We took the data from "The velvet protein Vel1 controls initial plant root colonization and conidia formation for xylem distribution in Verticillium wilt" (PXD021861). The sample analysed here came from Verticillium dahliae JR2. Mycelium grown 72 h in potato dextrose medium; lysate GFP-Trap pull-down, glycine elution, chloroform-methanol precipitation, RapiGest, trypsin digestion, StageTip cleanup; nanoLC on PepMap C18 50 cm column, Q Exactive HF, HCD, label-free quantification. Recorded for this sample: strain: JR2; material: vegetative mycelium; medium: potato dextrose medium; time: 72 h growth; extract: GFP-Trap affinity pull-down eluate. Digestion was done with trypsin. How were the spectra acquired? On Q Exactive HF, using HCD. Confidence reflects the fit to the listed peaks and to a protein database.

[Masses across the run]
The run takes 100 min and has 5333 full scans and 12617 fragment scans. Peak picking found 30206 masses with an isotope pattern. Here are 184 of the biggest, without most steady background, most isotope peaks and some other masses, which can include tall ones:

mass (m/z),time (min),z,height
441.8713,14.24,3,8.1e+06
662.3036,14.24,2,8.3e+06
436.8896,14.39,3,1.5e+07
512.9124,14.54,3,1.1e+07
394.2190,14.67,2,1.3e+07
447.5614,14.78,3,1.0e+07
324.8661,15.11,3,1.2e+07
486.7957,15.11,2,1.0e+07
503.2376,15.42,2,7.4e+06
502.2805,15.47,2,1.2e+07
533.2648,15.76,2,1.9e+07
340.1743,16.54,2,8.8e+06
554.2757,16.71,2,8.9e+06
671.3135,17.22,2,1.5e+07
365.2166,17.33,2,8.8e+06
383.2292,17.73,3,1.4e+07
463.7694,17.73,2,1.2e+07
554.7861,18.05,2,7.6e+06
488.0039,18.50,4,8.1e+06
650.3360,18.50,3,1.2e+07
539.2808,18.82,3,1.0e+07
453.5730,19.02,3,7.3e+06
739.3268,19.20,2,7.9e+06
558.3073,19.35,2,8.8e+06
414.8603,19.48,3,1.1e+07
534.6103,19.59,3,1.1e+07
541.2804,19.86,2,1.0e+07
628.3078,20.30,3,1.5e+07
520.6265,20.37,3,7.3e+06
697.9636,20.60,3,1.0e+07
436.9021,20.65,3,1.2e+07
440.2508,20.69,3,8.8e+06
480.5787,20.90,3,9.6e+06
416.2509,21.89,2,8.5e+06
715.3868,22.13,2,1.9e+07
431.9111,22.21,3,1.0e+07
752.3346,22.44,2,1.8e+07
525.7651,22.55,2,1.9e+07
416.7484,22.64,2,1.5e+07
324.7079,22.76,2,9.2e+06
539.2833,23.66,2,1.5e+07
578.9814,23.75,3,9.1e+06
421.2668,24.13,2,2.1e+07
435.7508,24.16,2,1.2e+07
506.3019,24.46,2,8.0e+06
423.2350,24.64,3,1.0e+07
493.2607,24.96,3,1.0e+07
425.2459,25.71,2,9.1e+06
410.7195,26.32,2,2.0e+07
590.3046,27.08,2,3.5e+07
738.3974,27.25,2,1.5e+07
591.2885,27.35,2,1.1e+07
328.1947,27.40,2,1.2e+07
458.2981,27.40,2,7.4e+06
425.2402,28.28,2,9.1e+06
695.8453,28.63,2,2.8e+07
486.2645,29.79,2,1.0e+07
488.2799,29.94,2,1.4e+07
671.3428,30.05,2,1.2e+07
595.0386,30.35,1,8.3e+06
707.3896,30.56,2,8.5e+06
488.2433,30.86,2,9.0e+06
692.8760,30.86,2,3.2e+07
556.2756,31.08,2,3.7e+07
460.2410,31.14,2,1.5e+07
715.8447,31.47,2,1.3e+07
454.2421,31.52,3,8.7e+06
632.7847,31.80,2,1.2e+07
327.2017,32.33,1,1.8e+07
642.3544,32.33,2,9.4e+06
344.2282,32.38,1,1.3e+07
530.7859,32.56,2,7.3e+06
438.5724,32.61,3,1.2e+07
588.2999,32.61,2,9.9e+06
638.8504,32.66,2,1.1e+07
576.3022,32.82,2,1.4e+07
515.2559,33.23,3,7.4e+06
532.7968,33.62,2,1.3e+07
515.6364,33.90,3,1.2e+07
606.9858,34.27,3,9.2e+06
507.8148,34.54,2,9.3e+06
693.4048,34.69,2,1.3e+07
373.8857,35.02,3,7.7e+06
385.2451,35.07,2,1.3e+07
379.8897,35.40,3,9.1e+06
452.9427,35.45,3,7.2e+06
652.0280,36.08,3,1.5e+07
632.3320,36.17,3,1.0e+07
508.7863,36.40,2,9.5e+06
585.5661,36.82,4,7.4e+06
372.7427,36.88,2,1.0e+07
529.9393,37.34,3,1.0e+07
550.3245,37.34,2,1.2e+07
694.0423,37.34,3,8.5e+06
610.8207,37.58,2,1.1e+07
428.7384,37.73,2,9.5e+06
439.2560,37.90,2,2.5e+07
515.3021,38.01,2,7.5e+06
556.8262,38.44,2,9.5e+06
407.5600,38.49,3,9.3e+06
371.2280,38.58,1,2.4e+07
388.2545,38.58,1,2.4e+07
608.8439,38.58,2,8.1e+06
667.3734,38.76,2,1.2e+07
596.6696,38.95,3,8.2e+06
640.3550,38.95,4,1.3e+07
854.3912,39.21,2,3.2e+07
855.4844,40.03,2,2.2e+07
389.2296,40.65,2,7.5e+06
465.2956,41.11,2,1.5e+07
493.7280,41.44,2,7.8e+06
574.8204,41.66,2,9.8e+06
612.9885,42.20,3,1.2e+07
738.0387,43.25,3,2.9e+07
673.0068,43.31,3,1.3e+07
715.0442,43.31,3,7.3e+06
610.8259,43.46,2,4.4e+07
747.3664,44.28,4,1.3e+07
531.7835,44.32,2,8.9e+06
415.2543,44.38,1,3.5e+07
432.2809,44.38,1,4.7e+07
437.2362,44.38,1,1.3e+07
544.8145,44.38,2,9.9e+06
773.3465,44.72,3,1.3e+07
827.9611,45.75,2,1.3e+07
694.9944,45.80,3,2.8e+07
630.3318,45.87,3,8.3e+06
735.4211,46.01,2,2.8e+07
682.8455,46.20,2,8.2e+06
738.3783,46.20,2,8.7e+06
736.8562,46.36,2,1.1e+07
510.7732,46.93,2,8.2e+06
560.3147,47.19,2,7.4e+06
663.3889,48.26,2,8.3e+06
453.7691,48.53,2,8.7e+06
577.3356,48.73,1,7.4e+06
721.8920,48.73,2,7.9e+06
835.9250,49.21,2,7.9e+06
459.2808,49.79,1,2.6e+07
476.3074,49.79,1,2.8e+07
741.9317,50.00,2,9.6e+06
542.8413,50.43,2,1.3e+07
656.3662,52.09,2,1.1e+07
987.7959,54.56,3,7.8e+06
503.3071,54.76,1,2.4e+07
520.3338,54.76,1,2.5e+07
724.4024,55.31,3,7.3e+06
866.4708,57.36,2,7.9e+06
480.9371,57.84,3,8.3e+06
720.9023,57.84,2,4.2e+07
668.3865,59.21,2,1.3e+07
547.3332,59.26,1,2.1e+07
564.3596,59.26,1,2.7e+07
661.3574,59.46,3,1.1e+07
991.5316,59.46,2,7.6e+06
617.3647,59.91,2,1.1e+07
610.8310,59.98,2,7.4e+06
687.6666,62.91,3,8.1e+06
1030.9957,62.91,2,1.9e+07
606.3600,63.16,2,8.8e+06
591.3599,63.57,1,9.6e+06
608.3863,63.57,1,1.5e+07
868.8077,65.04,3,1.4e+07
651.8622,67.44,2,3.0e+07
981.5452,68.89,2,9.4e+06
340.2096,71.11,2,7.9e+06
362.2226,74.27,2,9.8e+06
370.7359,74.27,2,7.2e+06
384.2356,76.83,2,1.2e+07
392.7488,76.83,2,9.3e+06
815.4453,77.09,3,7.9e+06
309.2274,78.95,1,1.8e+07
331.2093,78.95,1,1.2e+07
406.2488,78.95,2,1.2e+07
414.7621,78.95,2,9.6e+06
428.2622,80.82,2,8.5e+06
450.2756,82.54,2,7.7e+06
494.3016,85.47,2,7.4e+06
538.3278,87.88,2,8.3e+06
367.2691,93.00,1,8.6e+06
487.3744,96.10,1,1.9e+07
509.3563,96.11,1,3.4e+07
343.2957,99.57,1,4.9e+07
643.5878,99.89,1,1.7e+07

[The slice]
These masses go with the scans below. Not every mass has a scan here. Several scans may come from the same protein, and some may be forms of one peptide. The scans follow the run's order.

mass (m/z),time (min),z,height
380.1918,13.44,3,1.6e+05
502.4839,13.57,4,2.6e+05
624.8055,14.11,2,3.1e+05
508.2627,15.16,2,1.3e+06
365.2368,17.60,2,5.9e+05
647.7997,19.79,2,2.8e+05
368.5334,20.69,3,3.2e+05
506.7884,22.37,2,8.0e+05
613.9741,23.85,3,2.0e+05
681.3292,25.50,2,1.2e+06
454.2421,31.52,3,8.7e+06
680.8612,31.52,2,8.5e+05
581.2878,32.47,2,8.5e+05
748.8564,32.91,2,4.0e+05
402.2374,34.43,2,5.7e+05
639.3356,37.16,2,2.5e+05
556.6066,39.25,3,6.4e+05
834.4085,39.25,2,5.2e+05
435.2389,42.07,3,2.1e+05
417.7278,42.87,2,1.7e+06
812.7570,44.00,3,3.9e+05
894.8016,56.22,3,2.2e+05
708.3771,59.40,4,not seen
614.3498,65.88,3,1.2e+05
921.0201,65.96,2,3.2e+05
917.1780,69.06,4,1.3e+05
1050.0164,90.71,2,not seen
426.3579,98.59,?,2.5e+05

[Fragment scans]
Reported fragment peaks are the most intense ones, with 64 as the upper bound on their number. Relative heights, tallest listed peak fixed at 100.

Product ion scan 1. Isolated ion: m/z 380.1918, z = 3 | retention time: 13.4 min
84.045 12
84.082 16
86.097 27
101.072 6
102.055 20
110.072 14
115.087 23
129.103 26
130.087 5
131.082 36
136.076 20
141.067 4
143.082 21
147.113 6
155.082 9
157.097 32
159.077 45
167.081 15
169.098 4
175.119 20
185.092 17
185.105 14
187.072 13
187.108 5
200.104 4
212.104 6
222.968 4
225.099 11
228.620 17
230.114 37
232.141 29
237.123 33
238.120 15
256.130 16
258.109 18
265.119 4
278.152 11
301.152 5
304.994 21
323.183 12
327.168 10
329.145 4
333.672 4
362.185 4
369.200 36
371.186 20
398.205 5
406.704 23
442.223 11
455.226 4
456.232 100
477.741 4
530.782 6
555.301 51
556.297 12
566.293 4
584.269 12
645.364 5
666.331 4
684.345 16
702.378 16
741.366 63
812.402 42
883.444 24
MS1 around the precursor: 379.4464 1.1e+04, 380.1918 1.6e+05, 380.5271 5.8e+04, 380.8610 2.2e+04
Ranking:
- PSAAAGEVSHGR (99%)
Annotated peaks: 175.12 is y1, 232.14 is y2, 369.20 is y3, 185.11 is y3++, 456.23 is y4, 228.62 is y4++, 555.30 is y5, 278.15 is y5++, 684.35 is y6, 741.37 is y7, 371.19 is y7++, 812.40 is y8, 406.70 is y8++, 883.44 is y9, 442.22 is y9++, 477.74 is y10++, 185.09 is b2, 256.13 is b3, 327.17 is b4, 398.21 is b5, 455.23 is b6, 584.27 is b7, 666.33 is y6-H2O, 333.67 is y6-H2O++, 362.19 is y7-H2O++, 167.08 is b2-H2O, 238.12 is b3-H2O, 157.10 is a2, 115.09 is int(AA-CO), 131.08 is int(SA-CO), 141.07 is int(SA-H2O), 143.08 is int(AA), 159.08 is int(SA), 169.10 is int(VS-H2O), 187.07 is int(GE), 187.11 is int(VS), 200.10 is int(AAG), 212.10 is int(SAA-H2O), 225.10 is int(SH), 230.11 is int(SAA), 258.11 is int(AGE), 301.15 is int(SAAA), 329.15 is int(AAGE), 84.05 is imm(E-H2O), 102.06 is imm(E), 110.07 is imm(H)

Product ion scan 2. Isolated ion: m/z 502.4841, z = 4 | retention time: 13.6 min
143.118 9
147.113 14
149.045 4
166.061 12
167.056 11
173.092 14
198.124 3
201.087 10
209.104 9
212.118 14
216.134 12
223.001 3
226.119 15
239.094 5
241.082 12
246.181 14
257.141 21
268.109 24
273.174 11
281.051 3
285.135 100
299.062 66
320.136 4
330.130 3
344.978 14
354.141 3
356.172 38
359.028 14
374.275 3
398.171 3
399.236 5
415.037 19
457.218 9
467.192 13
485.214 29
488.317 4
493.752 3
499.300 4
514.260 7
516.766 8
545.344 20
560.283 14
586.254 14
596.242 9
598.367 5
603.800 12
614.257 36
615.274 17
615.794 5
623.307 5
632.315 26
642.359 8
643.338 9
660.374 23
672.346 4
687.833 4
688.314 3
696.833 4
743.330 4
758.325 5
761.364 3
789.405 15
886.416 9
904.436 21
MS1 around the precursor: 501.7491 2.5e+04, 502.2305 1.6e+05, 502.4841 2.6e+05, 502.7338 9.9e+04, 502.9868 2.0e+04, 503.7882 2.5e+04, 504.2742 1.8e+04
Ranking:
- FHAEEEGSSKDEN[+0.9840]GNKVK via the M+1 peak (90%)
Annotated peaks: 147.11 is y1, 246.18 is y2, 374.28 is y3, 488.32 is y4, 545.34 is y5, 273.17 is y5++, 660.37 is y6, 789.41 is y7, 904.44 is y8, 516.77 is y9++, 560.28 is y10++, 603.80 is y11++, 632.32 is y12++, 696.83 is y13++, 761.36 is y14++, 285.14 is b2, 356.17 is b3, 485.21 is b4, 614.26 is b5, 643.34 is y6-NH3, 886.42 is y8-H2O, 623.31 is y12-H2O++, 687.83 is y13-H2O++, 688.31 is y13-NH3++, 596.24 is b5-H2O, 257.14 is a2, 457.22 is a4, 173.09 is int(AE-CO), 198.12 is int(SK-H2O), 201.09 is int(AE), 209.10 is int(HA), 216.13 is int(SK), 330.13 is int(AEE), 399.24 is int(GNKV), 467.19 is int(HAEE)

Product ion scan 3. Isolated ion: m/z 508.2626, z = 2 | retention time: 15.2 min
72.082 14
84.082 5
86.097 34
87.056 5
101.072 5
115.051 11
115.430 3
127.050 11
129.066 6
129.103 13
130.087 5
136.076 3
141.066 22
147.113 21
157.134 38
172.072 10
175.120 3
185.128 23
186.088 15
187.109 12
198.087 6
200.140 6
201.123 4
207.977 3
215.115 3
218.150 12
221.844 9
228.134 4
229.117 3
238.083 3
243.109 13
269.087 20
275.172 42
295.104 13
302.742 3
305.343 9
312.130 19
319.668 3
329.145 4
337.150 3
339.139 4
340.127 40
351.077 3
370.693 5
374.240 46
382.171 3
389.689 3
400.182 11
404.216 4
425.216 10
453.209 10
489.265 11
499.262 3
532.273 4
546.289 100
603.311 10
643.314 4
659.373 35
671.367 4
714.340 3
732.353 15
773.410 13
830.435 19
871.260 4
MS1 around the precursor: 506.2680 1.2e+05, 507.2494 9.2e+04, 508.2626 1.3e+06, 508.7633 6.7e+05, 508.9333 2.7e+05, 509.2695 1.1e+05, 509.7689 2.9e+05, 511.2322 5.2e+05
Ranking:
- GGAGNIGDVGAK (99%)
Annotated peaks: 147.11 is y1, 218.15 is y2, 275.17 is y3, 374.24 is y4, 489.27 is y5, 546.29 is y6, 659.37 is y7, 773.41 is y8, 830.44 is y9, 115.05 is b2, 186.09 is b3, 243.11 is b4, 129.10 is y1-H2O, 130.09 is y1-NH3, 200.14 is y2-H2O, 201.12 is y2-NH3, 339.14 is b5-H2O, 340.13 is b5-NH3, 453.21 is b6-NH3, 87.06 is a2, 215.12 is a4, 499.26 is p-H2O++, 101.07 is int(GA-CO), 129.07 is int(GA), 172.07 is int(GN), 228.13 is int(NI), 329.15 is int(GDVG), 400.18 is int(NIGD), 72.08 is imm(V), 84.08 is imm(K-NH3), 86.10 is imm(L/I)

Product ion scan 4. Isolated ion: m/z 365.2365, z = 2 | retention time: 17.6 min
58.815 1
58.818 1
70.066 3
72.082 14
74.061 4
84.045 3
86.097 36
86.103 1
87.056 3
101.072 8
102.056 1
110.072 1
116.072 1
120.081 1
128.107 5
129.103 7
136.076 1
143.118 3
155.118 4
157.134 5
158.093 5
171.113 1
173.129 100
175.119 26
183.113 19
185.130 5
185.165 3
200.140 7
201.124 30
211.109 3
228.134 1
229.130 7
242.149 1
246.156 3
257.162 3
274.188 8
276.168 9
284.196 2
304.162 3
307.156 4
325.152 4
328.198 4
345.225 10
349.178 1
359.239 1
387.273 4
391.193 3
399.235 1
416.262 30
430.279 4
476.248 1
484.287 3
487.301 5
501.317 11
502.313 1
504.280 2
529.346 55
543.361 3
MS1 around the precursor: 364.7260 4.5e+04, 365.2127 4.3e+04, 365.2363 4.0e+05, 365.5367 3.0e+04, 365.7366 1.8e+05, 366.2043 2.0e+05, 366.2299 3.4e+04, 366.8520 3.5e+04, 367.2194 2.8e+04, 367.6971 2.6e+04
Ranking:
- TVIAVAR (99%)
Annotated peaks: 175.12 is y1, 246.16 is y2, 345.23 is y3, 416.26 is y4, 529.35 is y5, 201.12 is b2, 158.09 is y1-NH3, 229.13 is y2-NH3, 328.20 is y3-NH3, 399.24 is y4-NH3, 183.11 is b2-H2O, 74.06 is a1, 173.13 is a2, 143.12 is int(AV-CO), 157.13 is int(IA-CO), 171.11 is int(AV), 185.13 is int(IA), 242.15 is int(AVA), 284.20 is int(VIA), 72.08 is imm(V), 86.10 is imm(L/I)

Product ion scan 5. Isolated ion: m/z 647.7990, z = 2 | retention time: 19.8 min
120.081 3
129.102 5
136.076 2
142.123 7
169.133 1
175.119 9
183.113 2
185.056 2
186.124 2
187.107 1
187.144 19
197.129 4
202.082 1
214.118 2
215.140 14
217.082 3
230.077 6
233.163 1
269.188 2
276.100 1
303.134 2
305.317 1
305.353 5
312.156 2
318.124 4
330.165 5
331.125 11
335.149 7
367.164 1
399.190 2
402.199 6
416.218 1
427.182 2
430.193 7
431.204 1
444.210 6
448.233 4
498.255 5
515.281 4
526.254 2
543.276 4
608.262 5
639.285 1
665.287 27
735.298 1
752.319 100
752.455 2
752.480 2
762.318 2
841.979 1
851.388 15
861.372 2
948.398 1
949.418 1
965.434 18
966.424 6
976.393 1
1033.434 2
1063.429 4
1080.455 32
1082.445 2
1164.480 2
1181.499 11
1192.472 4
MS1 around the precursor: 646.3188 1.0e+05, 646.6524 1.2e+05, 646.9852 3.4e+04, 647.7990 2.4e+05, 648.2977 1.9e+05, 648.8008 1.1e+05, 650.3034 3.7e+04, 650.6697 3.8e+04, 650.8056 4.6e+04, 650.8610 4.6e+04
Ranking:
- ITDNVSGC[+57.0215]IC[+57.0215]R (99%)
Annotated peaks: 175.12 is y1, 335.15 is y2, 448.23 is y3, 608.26 is y4, 665.29 is y5, 752.32 is y6, 851.39 is y7, 965.43 is y8, 1080.46 is y9, 1181.50 is y10, 215.14 is b2, 330.17 is b3, 444.21 is b4, 543.28 is b5, 318.12 is y2-NH3, 431.20 is y3-NH3, 735.30 is y6-NH3, 948.40 is y8-NH3, 1063.43 is y9-NH3, 1164.48 is y10-NH3, 197.13 is b2-H2O, 312.16 is b3-H2O, 427.18 is b4-NH3, 526.25 is b5-NH3, 187.14 is a2, 515.28 is a5, 639.29 is p-NH3++, 186.12 is int(NV-CO), 187.11 is int(VS), 202.08 is int(DN-CO), 214.12 is int(NV), 217.08 is int(TD), 230.08 is int(DN), 331.13 is int(TDN), 430.19 is int(TDNV)

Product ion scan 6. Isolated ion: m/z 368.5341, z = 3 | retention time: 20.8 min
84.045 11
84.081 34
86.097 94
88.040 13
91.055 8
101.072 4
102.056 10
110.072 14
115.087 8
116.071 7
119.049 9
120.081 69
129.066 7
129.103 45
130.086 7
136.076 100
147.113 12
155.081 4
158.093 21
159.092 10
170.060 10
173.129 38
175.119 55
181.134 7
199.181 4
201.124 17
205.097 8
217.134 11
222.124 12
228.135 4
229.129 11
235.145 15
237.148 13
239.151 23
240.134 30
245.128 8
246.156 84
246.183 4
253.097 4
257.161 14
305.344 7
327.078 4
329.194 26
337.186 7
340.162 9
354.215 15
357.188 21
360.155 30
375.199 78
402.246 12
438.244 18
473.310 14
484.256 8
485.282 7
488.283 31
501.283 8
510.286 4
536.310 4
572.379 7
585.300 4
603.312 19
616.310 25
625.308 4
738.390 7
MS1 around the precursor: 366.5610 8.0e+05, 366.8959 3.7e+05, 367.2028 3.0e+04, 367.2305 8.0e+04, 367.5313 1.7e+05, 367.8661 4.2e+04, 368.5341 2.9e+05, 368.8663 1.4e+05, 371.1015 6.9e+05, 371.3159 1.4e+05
Ranking:
- KQPFDLEAR (99%)
Annotated peaks: 175.12 is y1, 246.16 is y2, 375.20 is y3, 488.28 is y4, 603.31 is y5, 257.16 is b2, 354.22 is b3, 501.28 is b4, 616.31 is b5, 158.09 is y1-NH3, 229.13 is y2-NH3, 357.19 is y3-H2O, 585.30 is y5-H2O, 239.15 is b2-H2O, 240.13 is b2-NH3, 337.19 is b3-NH3, 484.26 is b4-NH3, 217.13 is int(PF-CO), 245.13 is int(PF), 360.16 is int(PFD), 84.05 is imm(E-H2O), 84.08 is imm(K-NH3), 86.10 is imm(L/I), 88.04 is imm(D), 101.07 is imm(Q), 102.06 is imm(E), 120.08 is imm(F)

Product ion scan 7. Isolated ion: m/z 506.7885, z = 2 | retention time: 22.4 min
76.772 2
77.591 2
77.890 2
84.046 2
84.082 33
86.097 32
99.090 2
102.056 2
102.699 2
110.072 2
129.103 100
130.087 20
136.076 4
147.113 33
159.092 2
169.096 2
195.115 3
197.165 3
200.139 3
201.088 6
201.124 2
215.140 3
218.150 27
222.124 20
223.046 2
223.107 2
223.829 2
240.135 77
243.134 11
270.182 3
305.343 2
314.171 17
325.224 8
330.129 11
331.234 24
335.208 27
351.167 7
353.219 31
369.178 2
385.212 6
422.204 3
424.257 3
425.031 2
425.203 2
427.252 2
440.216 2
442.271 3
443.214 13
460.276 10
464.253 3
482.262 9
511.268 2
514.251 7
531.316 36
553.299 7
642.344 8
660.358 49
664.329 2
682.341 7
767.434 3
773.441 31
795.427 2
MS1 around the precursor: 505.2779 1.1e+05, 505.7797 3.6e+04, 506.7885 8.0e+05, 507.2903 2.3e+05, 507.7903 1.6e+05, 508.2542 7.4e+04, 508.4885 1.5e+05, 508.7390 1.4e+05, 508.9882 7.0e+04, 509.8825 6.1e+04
Ranking:
- [-17.0265]-QKIEAELAK (99%)
Annotated peaks: 147.11 is y1, 218.15 is y2, 331.23 is y3, 460.28 is y4, 531.32 is y5, 660.36 is y6, 773.44 is y7, 240.14 is b2, 353.22 is b3, 482.26 is b4, 553.30 is b5, 682.34 is b6, 795.43 is b7, 129.10 is y1-H2O, 130.09 is y1-NH3, 200.14 is y2-H2O, 201.12 is y2-NH3, 442.27 is y4-H2O, 642.34 is y6-H2O, 222.12 is b2-H2O, 223.11 is b2-NH3, 335.21 is b3-H2O, 464.25 is b4-H2O, 664.33 is b6-H2O, 84.05 is a1, 325.22 is a3, 767.43 is a7, 201.09 is int(EA), 215.14 is int(IE-CO), 243.13 is int(IE), 314.17 is int(IEA), 330.13 is int(EAE), 385.21 is int(AELA), 443.21 is int(IEAE), 84.08 is imm(K-NH3), 86.10 is imm(L/I), 102.06 is imm(E)

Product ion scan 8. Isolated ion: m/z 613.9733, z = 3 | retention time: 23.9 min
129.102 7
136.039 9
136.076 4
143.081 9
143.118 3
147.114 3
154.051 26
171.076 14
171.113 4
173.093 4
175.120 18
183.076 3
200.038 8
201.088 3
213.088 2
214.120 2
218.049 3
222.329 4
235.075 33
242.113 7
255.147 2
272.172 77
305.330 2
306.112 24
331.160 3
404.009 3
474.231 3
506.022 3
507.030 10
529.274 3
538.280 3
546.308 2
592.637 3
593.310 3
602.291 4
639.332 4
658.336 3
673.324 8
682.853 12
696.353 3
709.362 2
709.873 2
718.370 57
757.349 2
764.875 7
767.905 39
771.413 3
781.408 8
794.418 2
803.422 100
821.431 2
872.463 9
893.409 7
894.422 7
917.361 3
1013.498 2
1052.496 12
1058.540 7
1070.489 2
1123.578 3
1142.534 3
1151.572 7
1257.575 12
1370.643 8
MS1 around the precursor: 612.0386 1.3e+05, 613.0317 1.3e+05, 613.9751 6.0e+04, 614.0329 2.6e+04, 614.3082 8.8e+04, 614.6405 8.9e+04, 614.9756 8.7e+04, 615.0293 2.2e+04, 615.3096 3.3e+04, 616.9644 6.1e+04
Ranking:
- SM[+15.9949]AVASTTWTIENTRR (99%)
Annotated peaks: 175.12 is y1, 546.31 is y4, 538.28 is y8++, 639.33 is y10++, 682.85 is y11++, 718.37 is y12++, 767.91 is y13++, 803.42 is y14++, 235.08 is b2, 306.11 is b3, 658.34 is y5-NH3, 771.41 is y6-NH3, 872.46 is y7-NH3, 1058.54 is y8-NH3, 709.36 is y12-H2O++, 794.42 is y14-H2O++, 171.08 is b2-CH4SO, 242.11 is b3-CH4SO, 592.64 is p-CH4SO+++, 143.12 is int(AV-CO), 171.11 is int(AV)

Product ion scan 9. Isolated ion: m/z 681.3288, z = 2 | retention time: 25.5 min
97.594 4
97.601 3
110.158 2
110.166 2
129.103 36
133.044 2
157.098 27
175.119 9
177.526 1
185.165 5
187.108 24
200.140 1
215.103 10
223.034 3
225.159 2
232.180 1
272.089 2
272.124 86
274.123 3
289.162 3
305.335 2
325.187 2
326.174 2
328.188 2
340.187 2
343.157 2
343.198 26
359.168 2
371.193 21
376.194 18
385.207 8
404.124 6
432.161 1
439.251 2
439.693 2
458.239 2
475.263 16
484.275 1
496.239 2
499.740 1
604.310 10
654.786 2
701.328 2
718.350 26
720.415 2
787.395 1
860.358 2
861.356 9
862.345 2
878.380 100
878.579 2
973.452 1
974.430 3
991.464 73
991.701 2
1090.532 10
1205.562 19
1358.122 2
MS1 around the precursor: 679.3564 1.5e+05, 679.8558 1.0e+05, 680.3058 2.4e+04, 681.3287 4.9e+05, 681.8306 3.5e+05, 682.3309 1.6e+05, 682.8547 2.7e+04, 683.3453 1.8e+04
Ranking:
- GVDVIC[+57.0215]NEVSNR (99%)
Annotated peaks: 175.12 is y1, 289.16 is y2, 376.19 is y3, 475.26 is y4, 604.31 is y5, 718.35 is y6, 878.38 is y7, 439.69 is y7++, 991.46 is y8, 496.24 is y8++, 1090.53 is y9, 1205.56 is y10, 157.10 is b2, 272.12 is b3, 371.19 is b4, 484.28 is b5, 359.17 is y3-NH3, 458.24 is y4-NH3, 701.33 is y6-NH3, 861.36 is y7-NH3, 973.45 is y8-H2O, 974.43 is y8-NH3, 129.10 is a2, 343.20 is a4, 187.11 is int(VS), 215.10 is int(VD), 274.12 is int(IC[+57.0215]), 328.19 is int(DVI), 404.12 is int(C[+57.0215]NE), 133.04 is imm(C(cam))

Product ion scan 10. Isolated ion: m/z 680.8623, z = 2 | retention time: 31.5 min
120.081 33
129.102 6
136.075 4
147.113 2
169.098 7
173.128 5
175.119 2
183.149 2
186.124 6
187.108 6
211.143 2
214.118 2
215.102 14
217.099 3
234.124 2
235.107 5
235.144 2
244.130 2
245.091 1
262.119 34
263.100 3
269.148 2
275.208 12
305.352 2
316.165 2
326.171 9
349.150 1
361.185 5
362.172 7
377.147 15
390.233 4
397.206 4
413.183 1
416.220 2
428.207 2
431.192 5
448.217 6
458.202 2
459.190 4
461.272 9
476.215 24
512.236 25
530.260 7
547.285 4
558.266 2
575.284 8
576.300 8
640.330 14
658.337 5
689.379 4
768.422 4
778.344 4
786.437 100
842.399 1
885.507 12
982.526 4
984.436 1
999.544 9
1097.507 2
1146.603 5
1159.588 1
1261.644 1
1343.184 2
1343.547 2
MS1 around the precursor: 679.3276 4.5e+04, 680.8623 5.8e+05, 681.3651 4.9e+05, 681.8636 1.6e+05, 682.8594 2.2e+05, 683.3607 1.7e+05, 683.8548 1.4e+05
Ranking:
- VDFNVPLDADKK (99%)
Annotated peaks: 147.11 is y1, 275.21 is y2, 390.23 is y3, 461.27 is y4, 576.30 is y5, 689.38 is y6, 786.44 is y7, 885.51 is y8, 999.54 is y9, 1261.64 is y11, 215.10 is b2, 362.17 is b3, 476.22 is b4, 575.28 is b5, 129.10 is y1-H2O, 768.42 is y7-H2O, 982.53 is y9-NH3, 458.20 is b4-H2O, 459.19 is b4-NH3, 187.11 is a2, 448.22 is a4, 547.29 is a5, 183.15 is int(PL-CO), 186.12 is int(NV-CO), 211.14 is int(PL), 214.12 is int(NV), 234.12 is int(FN-CO), 244.13 is int(DK), 262.12 is int(FN), 326.17 is int(PLD), 361.19 is int(FNV), 377.15 is int(DFN), 397.21 is int(PLDA), 512.24 is int(PLDAD), 640.33 is int(PLDADK), 120.08 is imm(F)

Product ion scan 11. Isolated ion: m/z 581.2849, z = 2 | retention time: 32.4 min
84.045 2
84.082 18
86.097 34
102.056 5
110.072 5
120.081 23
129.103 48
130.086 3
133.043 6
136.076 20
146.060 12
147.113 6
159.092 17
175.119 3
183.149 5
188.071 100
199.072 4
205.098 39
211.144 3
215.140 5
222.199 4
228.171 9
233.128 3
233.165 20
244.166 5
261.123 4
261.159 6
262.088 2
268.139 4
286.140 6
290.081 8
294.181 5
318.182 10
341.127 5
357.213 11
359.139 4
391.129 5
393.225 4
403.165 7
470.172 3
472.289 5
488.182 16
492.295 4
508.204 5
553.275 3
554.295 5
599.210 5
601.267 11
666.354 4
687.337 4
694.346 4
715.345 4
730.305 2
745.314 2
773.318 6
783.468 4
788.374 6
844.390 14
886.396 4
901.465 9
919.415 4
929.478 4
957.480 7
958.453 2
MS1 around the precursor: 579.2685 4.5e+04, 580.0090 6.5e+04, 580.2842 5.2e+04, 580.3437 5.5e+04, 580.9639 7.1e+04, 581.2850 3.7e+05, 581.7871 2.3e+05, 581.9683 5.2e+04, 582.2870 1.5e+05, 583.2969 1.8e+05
Ranking:
- VKEPTC[+57.0215]ELW (99%)
Annotated peaks: 205.10 is y1, 318.18 is y2, 228.17 is b2, 357.21 is b3, 715.35 is b6, 844.39 is b7, 957.48 is b8, 211.14 is b2-NH3, 929.48 is a8, 341.13 is int(PTC[+57.0215]-H2O), 359.14 is int(PTC[+57.0215]), 391.13 is int(TC[+57.0215]E), 403.17 is int(C[+57.0215]EL), 488.18 is int(EPTC[+57.0215]), 601.27 is int(PTC[+57.0215]EL), 84.05 is imm(E-H2O), 84.08 is imm(K-NH3), 86.10 is imm(L/I), 102.06 is imm(E), 133.04 is imm(C(cam)), 159.09 is imm(W)
Probable second peptide in the scan: HAIAVSC[+57.0215]YGPLTPVTR [z=3] - 175.12 is y1, 393.23 is b4, 472.29 is y4, 492.30 is b5, 783.47 is y7

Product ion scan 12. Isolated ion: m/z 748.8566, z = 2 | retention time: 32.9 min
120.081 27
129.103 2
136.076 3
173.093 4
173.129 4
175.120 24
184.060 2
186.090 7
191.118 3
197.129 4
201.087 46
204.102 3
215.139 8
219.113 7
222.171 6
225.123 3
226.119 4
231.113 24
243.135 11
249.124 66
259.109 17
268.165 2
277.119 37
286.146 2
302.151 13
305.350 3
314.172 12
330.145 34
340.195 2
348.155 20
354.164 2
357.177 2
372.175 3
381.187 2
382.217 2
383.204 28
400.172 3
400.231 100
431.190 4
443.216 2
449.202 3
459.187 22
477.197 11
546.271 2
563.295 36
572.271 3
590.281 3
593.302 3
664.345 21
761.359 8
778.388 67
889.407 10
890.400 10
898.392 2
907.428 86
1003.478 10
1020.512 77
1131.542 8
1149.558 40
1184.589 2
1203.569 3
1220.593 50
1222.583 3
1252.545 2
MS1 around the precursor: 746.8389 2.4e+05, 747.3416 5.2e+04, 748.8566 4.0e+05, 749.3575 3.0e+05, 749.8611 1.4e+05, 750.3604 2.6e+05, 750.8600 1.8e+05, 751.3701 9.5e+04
Ranking:
- EFAELENTYPQR (99%)
Annotated peaks: 175.12 is y1, 400.23 is y3, 563.30 is y4, 664.35 is y5, 778.39 is y6, 907.43 is y7, 1020.51 is y8, 1149.56 is y9, 1220.59 is y10, 277.12 is b2, 348.16 is b3, 477.20 is b4, 590.28 is b5, 383.20 is y3-NH3, 546.27 is y4-NH3, 761.36 is y6-NH3, 381.19 is y6-NH3++, 890.40 is y7-NH3, 1003.48 is y8-NH3, 1131.54 is y9-H2O, 1203.57 is y10-NH3, 259.11 is b2-H2O, 330.15 is b3-H2O, 459.19 is b4-H2O, 572.27 is b5-H2O, 249.12 is a2, 449.20 is a4, 173.09 is int(AE-CO), 191.12 is int(FA-CO), 201.09 is int(AE), 215.14 is int(EL-CO), 219.11 is int(FA), 225.12 is int(EL-H2O), 226.12 is int(PQ), 243.14 is int(EL), 314.17 is int(AEL), 354.16 is int(ELE-H2O), 357.18 is int(LEN), 372.18 is int(ELE), 443.22 is int(AELE), 120.08 is imm(F), 136.08 is imm(Y)

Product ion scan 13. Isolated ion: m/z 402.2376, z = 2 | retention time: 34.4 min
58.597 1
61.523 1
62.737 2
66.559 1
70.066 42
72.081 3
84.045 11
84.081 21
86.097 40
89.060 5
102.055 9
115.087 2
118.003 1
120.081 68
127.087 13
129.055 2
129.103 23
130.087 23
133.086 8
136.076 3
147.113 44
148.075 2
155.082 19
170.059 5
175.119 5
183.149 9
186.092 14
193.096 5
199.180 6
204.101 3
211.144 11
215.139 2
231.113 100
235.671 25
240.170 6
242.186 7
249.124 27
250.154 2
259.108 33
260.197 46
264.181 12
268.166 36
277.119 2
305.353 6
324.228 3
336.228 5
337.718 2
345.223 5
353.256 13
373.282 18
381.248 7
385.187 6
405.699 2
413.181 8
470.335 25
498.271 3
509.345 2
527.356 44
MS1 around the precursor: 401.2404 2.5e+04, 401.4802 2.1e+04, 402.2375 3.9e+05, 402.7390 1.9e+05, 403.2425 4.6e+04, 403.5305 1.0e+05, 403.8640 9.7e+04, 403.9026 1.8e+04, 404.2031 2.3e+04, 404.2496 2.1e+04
Ranking:
- EFGPLLK (99%)
Annotated peaks: 147.11 is y1, 260.20 is y2, 373.28 is y3, 470.34 is y4, 235.67 is y4++, 527.36 is y5, 264.18 is y5++, 337.72 is y6++, 277.12 is b2, 129.10 is y1-H2O, 130.09 is y1-NH3, 242.19 is y2-H2O, 259.11 is b2-H2O, 413.18 is b4-H2O, 102.06 is a1, 249.12 is a2, 127.09 is int(GP-CO), 155.08 is int(GP), 183.15 is int(PL-CO), 211.14 is int(PL), 268.17 is int(GPL), 324.23 is int(PLL), 381.25 is int(GPLL), 70.07 is imm(P), 84.05 is imm(E-H2O), 84.08 is imm(K-NH3), 86.10 is imm(L/I), 120.08 is imm(F)

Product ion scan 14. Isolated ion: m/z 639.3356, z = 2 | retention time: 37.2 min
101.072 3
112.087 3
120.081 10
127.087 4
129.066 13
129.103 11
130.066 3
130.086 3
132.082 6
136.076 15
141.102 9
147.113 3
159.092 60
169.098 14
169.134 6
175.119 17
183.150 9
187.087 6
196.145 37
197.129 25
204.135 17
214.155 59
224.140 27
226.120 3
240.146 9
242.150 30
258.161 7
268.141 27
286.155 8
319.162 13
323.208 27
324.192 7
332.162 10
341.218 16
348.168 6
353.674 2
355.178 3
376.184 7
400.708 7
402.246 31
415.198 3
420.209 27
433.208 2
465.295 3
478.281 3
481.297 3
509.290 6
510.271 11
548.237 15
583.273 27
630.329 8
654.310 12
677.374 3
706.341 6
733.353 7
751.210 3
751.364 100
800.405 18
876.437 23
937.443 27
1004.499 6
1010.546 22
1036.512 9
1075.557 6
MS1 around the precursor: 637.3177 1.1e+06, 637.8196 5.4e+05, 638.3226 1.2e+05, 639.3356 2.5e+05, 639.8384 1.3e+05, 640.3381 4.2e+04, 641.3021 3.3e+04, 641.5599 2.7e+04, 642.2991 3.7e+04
Ranking:
- QIVWPAYTD[+57.0215]K (75%)
Annotated peaks: 147.11 is y1, 319.16 is y2, 420.21 is y3, 583.27 is y4, 654.31 is y5, 751.36 is y6, 376.18 is y6++, 937.44 is y7, 1036.51 is y8, 242.15 is b2, 341.22 is b3, 129.10 is y1-H2O, 130.09 is y1-NH3, 733.35 is y6-H2O, 224.14 is b2-H2O, 323.21 is b3-H2O, 324.19 is b3-NH3, 509.29 is b4-H2O, 510.27 is b4-NH3, 677.37 is b6-H2O, 101.07 is a1, 214.16 is a2, 630.33 is p-H2O++, 141.10 is int(PA-CO), 169.10 is int(PA), 258.16 is int(VW-CO), 286.16 is int(VW), 332.16 is int(PAY), 355.18 is int(WPA), 433.21 is int(PAYT), 136.08 is imm(Y), 159.09 is imm(W)

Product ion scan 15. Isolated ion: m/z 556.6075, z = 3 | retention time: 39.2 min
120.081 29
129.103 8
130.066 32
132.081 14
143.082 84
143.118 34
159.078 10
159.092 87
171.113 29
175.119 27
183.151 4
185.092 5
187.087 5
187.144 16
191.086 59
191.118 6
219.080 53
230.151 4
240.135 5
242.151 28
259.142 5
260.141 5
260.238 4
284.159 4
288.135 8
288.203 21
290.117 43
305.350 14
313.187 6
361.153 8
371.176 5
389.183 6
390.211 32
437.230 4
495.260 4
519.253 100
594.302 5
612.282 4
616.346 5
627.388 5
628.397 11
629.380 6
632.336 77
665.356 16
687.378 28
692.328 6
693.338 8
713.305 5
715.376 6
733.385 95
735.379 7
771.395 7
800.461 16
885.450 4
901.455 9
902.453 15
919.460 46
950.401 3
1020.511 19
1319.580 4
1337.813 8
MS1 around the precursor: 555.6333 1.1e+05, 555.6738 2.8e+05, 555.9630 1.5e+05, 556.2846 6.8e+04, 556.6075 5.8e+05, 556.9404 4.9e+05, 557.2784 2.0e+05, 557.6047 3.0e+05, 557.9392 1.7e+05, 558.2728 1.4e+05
Ranking:
- SMAVASTTWTIENTR (99%)
Annotated peaks: 175.12 is y1, 390.21 is y3, 519.25 is y4, 632.34 is y5, 733.39 is y6, 919.46 is y7, 1020.51 is y8, 219.08 is b2, 290.12 is b3, 389.18 is b4, 259.14 is y2-NH3, 715.38 is y6-H2O, 901.46 is y7-H2O, 371.18 is b4-H2O, 191.09 is a2, 143.12 is int(AV-CO), 159.08 is int(AS), 171.11 is int(AV), 242.15 is int(AVA), 260.14 is int(TW-CO), 288.14 is int(TW), 159.09 is imm(W)

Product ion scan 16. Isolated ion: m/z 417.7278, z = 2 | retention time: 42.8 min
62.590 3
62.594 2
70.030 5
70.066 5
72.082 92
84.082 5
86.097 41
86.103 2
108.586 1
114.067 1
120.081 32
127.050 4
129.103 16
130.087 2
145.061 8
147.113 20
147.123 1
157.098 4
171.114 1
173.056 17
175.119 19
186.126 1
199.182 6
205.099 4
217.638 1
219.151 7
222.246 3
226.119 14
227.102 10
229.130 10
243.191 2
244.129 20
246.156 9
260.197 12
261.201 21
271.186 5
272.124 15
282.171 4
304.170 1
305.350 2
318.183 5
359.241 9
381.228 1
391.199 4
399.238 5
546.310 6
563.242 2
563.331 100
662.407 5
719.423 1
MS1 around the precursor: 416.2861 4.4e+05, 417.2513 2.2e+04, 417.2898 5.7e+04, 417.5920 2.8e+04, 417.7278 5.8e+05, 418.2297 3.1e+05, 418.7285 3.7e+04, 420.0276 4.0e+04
Ranking: unidentified

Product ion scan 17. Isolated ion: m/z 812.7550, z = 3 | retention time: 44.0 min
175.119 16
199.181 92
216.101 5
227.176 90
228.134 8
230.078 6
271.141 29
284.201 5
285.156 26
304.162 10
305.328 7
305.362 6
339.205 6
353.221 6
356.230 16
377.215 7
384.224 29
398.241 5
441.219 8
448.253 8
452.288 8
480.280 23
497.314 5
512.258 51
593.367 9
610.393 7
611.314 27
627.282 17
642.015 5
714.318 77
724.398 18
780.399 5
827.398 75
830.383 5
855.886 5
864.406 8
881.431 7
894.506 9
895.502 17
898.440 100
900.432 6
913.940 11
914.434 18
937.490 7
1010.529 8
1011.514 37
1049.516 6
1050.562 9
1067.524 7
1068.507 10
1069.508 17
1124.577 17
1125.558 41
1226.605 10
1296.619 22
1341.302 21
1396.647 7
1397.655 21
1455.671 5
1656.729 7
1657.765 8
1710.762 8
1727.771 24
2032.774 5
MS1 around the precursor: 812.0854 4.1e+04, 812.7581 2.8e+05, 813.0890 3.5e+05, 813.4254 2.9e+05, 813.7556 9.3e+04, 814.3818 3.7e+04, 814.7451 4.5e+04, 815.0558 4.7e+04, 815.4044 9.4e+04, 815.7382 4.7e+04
Ranking:
- ILVGNLVASDNNTNLALSDAHER (99%)
Annotated peaks: 175.12 is y1, 304.16 is y2, 441.22 is y3, 512.26 is y4, 627.28 is y5, 714.32 is y6, 827.40 is y7, 898.44 is y8, 1011.51 is y9, 1125.56 is y10, 1226.61 is y11, 1656.73 is y15, 1727.77 is y16, 864.41 is y16++, 913.94 is y17++, 227.18 is b2, 497.31 is b5, 610.39 is b6, 1710.76 is y16-NH3, 855.89 is y16-NH3++, 480.28 is b5-NH3, 593.37 is b6-NH3, 199.18 is a2, 228.13 is int(NL), 230.08 is int(DN), 271.14 is int(VGN), 285.16 is int(GNL), 384.22 is int(LVGN), 398.24 is int(NLVA), 914.43 is y17++ isotope

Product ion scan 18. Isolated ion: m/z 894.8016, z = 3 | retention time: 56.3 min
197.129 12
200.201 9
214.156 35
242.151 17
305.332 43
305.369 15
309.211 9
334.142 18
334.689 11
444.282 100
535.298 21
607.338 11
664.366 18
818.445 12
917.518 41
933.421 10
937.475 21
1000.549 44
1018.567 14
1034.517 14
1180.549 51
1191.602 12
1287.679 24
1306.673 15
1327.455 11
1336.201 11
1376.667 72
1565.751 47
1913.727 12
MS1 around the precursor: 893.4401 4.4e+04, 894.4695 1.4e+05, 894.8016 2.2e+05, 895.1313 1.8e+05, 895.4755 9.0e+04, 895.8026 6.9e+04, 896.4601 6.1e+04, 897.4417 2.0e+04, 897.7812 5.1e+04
Ranking:
- LAVNHPSVVTWTPVNESWGYPSLK via the M+1 peak (90%)
Annotated peaks: 444.28 is y4, 607.34 is y5, 664.37 is y6, 937.48 is y8, 1180.55 is y10, 1376.67 is y12, 535.30 is b5, 818.45 is b8, 917.52 is b9, 1018.57 is b10, 1000.55 is b10-H2O, 1287.68 is b12-H2O, 197.13 is int(PV)

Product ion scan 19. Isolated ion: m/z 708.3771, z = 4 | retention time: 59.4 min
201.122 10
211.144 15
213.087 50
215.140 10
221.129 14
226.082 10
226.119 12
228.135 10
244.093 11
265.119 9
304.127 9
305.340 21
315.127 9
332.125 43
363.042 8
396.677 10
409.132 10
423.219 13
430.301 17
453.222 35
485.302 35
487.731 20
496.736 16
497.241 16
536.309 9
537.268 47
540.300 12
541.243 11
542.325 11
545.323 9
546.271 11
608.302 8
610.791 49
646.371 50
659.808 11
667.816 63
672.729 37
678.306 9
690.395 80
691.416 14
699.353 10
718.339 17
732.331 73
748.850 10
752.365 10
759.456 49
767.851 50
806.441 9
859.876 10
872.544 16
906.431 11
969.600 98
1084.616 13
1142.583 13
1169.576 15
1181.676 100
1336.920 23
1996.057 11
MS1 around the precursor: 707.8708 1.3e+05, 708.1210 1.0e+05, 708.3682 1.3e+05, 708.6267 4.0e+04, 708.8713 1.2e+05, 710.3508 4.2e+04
Ranking:
- HAQGFHNLSVENEALPDPLLTDLGLK via the M+2 peak (99%)
Annotated peaks: 430.30 is y4, 545.32 is y5, 646.37 is y6, 759.46 is y7, 872.54 is y8, 969.60 is y9, 485.30 is y9++, 1084.62 is y10, 1181.68 is y11, 541.24 is b5, 678.31 is b6, 396.68 is b7++, 453.22 is b8++, 496.74 is b9++, 546.27 is b10++, 610.79 is b11++, 667.82 is b12++, 732.33 is b13++, 767.85 is b14++, 1142.58 is b21++, 487.73 is b9-H2O++, 537.27 is b10-H2O++, 201.12 is int(LS), 211.14 is int(LP), 213.09 is int(PD), 215.14 is int(LT), 226.08 is int(EN-H2O), 228.14 is int(NL), 244.09 is int(EN), 315.13 is int(NEA), 423.22 is int(LPDP), 536.31 is int(PDPLL), 540.30 is int(PLLTD), 497.24 is b9++ isotope

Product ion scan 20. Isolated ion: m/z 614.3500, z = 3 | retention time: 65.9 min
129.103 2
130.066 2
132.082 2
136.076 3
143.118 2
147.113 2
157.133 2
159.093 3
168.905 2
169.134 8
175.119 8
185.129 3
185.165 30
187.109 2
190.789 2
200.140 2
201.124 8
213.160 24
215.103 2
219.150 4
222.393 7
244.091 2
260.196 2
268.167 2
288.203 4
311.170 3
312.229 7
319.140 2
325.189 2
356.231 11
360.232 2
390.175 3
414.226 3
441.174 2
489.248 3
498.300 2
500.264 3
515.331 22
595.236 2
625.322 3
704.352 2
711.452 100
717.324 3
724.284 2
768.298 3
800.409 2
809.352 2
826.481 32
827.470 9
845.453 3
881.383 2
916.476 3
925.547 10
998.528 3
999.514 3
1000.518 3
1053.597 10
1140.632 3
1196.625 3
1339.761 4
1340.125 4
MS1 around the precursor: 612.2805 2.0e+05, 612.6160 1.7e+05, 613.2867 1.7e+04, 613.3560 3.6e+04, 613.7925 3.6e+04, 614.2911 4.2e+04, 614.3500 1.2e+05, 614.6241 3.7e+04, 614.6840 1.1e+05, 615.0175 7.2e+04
Ranking:
- LVVFGNASGAVDPVNILR (99%)
Annotated peaks: 175.12 is y1, 288.20 is y2, 515.33 is y4, 711.45 is y6, 356.23 is y6++, 826.48 is y7, 925.55 is y8, 1053.60 is y10, 1140.63 is y11, 213.16 is b2, 312.23 is b3, 845.45 is b9, 998.53 is b11-NH3, 185.17 is a2, 187.11 is int(VD-CO), 215.10 is int(VD), 311.17 is int(PVN), 319.14 is int(FGN), 390.18 is int(FGNA)

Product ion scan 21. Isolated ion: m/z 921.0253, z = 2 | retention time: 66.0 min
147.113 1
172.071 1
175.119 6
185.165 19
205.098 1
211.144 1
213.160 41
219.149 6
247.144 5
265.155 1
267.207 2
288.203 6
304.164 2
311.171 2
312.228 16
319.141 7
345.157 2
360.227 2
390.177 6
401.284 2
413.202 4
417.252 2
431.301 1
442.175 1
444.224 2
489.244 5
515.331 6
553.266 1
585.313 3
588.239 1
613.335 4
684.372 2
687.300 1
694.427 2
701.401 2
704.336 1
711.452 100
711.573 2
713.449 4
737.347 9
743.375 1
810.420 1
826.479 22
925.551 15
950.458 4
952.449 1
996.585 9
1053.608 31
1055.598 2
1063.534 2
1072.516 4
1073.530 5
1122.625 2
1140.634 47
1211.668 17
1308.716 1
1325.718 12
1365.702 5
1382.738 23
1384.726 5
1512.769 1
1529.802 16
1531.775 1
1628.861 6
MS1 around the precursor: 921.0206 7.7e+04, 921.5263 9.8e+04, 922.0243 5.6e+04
The same neutral mass as scan 20, in a different charge state and at about the same time. Shared peaks include scan 20's y1, y2, y4, y6, y7, y8, y10 and y11.
Ranking:
- LVVFGNASGAVDPVNILR (90%)
Annotated peaks: 175.12 is y1, 288.20 is y2, 401.28 is y3, 515.33 is y4, 711.45 is y6, 826.48 is y7, 925.55 is y8, 996.59 is y9, 1053.61 is y10, 1140.63 is y11, 1211.67 is y12, 1325.72 is y13, 1382.74 is y14, 1529.80 is y15, 213.16 is b2, 312.23 is b3, 701.40 is b7, 694.43 is y6-NH3, 1122.63 is y11-H2O, 1365.70 is y14-NH3, 1512.77 is y15-NH3, 613.34 is b6-NH3, 684.37 is b7-NH3, 185.17 is a2, 172.07 is int(GN), 205.10 is int(FG), 219.15 is int(VF-CO), 247.14 is int(VF), 304.16 is int(VFG), 311.17 is int(PVN), 319.14 is int(FGN), 390.18 is int(FGNA)

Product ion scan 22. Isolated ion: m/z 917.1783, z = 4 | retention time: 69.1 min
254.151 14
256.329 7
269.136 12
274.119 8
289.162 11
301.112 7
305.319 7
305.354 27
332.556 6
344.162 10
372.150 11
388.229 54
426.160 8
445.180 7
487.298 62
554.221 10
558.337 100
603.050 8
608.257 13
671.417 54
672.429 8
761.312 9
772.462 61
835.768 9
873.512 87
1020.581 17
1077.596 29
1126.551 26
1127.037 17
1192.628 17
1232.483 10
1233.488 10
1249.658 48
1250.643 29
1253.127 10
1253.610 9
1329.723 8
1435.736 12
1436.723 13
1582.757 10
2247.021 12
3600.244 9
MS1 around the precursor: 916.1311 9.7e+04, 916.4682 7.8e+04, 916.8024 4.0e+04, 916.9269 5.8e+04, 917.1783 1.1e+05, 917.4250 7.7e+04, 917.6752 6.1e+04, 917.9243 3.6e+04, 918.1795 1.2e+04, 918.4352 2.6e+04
Ranking:
- ANGEAQTC[+57.0215]GPYTVTSSWSGQFGEGN[+0.9840]GFTTLAVVNR via the M+1 peak (90%)
Annotated peaks: 289.16 is y2, 388.23 is y3, 487.30 is y4, 558.34 is y5, 671.42 is y6, 772.46 is y7, 873.51 is y8, 1020.58 is y9, 1077.60 is y10, 1192.63 is y11, 1249.66 is y12, 1435.74 is y14, 1582.76 is y15, 372.15 is b4, 426.16 is b5-NH3, 554.22 is b6-NH3, 1232.48 is b12-H2O, 1233.49 is b12-NH3, 274.12 is int(SW), 301.11 is int(NGE)

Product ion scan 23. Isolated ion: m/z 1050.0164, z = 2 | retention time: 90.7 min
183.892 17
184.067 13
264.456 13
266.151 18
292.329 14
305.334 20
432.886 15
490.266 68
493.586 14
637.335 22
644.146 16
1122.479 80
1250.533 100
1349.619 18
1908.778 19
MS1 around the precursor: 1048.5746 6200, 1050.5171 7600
Ranking:
- [-17.0265]-QLPPAFLVGAPFEDDSAWR (90%)
Annotated peaks: 1122.48 is y9, 1250.53 is y11, 1349.62 is y12, 490.27 is b5, 637.34 is b6, 266.15 is int(PPA)

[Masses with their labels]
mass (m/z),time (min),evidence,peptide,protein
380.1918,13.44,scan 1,PSAAAGEVSHGR,Uncharacterized protein (A0A2J8CJZ4)
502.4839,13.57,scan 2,FHAEEEGSSKDEN[+0.9840]GNKVK via the M+1 peak,Phosphoglycerate kinase (A0A2J8DN32)
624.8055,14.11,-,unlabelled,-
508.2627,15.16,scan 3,GGAGNIGDVGAK,Uncharacterized protein (A0A2J8CJZ4)
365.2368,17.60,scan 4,TVIAVAR,Heat shock protein Hsp88 (A0A2J8CB36)
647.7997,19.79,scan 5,ITDNVSGC[+57.0215]IC[+57.0215]R,Importin N-terminal domain-containing protein (A0A444RU04)
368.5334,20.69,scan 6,KQPFDLEAR,Heat shock protein Hsp88 (A0A2J8CB36)
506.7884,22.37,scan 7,[-17.0265]-QKIEAELAK,14-3-3 domain-containing protein (A0A444S428)
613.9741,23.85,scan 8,SM[+15.9949]AVASTTWTIENTRR,Small secreted protein (A0A2J8D9Z8)
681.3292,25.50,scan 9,GVDVIC[+57.0215]NEVSNR,Heat shock protein Hsp88 (A0A2J8CB36)
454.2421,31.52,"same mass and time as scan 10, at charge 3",VDFNVPLDADKK,Phosphoglycerate kinase (A0A2J8DN32)
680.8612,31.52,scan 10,VDFNVPLDADKK,Phosphoglycerate kinase (A0A2J8DN32)
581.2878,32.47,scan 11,VKEPTC[+57.0215]ELW,Endothelin-converting enzyme (A0A444RT65)
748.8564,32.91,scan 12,EFAELENTYPQR,NADH-cytochrome b5 reductase (A0A2J8C656)
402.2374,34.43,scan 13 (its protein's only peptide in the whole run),EFGPLLK,Phosphoglycerate mutase family protein (A0A444RTC0) (rests on one peptide)
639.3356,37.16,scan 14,QIVWPAYTD[+57.0215]K (uncertain),"Small secreted protein (A0A2J8D9Z8), if the peptide is right"
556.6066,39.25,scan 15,SMAVASTTWTIENTR,Small secreted protein (A0A2J8D9Z8)
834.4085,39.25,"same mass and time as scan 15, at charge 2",SMAVASTTWTIENTR,Small secreted protein (A0A2J8D9Z8)
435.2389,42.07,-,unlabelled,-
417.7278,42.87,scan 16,unlabelled,-
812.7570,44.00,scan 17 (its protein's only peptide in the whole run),ILVGNLVASDNNTNLALSDAHER,LSM8 (rests on one peptide)
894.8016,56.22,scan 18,LAVNHPSVVTWTPVNESWGYPSLK via the M+1 peak,Beta-galactosidase (A0AA44WHX0)
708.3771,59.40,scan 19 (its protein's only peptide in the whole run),HAQGFHNLSVENEALPDPLLTDLGLK via the M+2 peak,Phosphoglycerate mutase family protein (A0A444RTC0) (rests on one peptide)
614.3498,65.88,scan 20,LVVFGNASGAVDPVNILR,Probable quinone oxidoreductase (A0A2J8EYR9)
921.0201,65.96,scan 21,LVVFGNASGAVDPVNILR,Probable quinone oxidoreductase (A0A2J8EYR9)
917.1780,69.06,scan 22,ANGEAQTC[+57.0215]GPYTVTSSWSGQFGEGN[+0.9840]GFTTLAVVNR via the M+1 peak,Small secreted protein (A0A2J8D9Z8)
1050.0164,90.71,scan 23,[-17.0265]-QLPPAFLVGAPFEDDSAWR,Beta-galactosidase (A0AA44WHX0)
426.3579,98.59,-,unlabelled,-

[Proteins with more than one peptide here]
- Scans 1 and 3: 2 peptides of Uncharacterized protein (BJF96_g4701, A0A2J8CJZ4). These scans cover residues 2-13 and 50-61 of its 139 residues.
- Scans 2 and 10: 2 peptides of Phosphoglycerate kinase (VDGE_07805, A0A2J8DN32). These scans cover residues 23-34 and 124-141 of its 417 residues.
- Scans 4, 6 and 9: 3 peptides of Heat shock protein Hsp88 (BJF96_g2480, A0A2J8CB36). These scans cover residues 13-19, 22-33 and 437-445 of its 719 residues.
- Scans 8, 15 and 22: 3 peptides of Small secreted protein (BJF96_g6691, A0A2J8D9Z8). These scans cover residues 27-42 and 79-113 of its 146 residues. Scan 14 may belong here too.
- Scans 13 and 19: 2 peptides of Phosphoglycerate mutase family protein (BJF96_g2764, A0A444RTC0). These scans cover residues 10-35 and 246-252 of its 255 residues.
- Scans 18 and 23: 2 peptides of Beta-galactosidase (BJF96_g5060, A0AA44WHX0). These scans cover residues 317-335 and 480-503 of its 706 residues.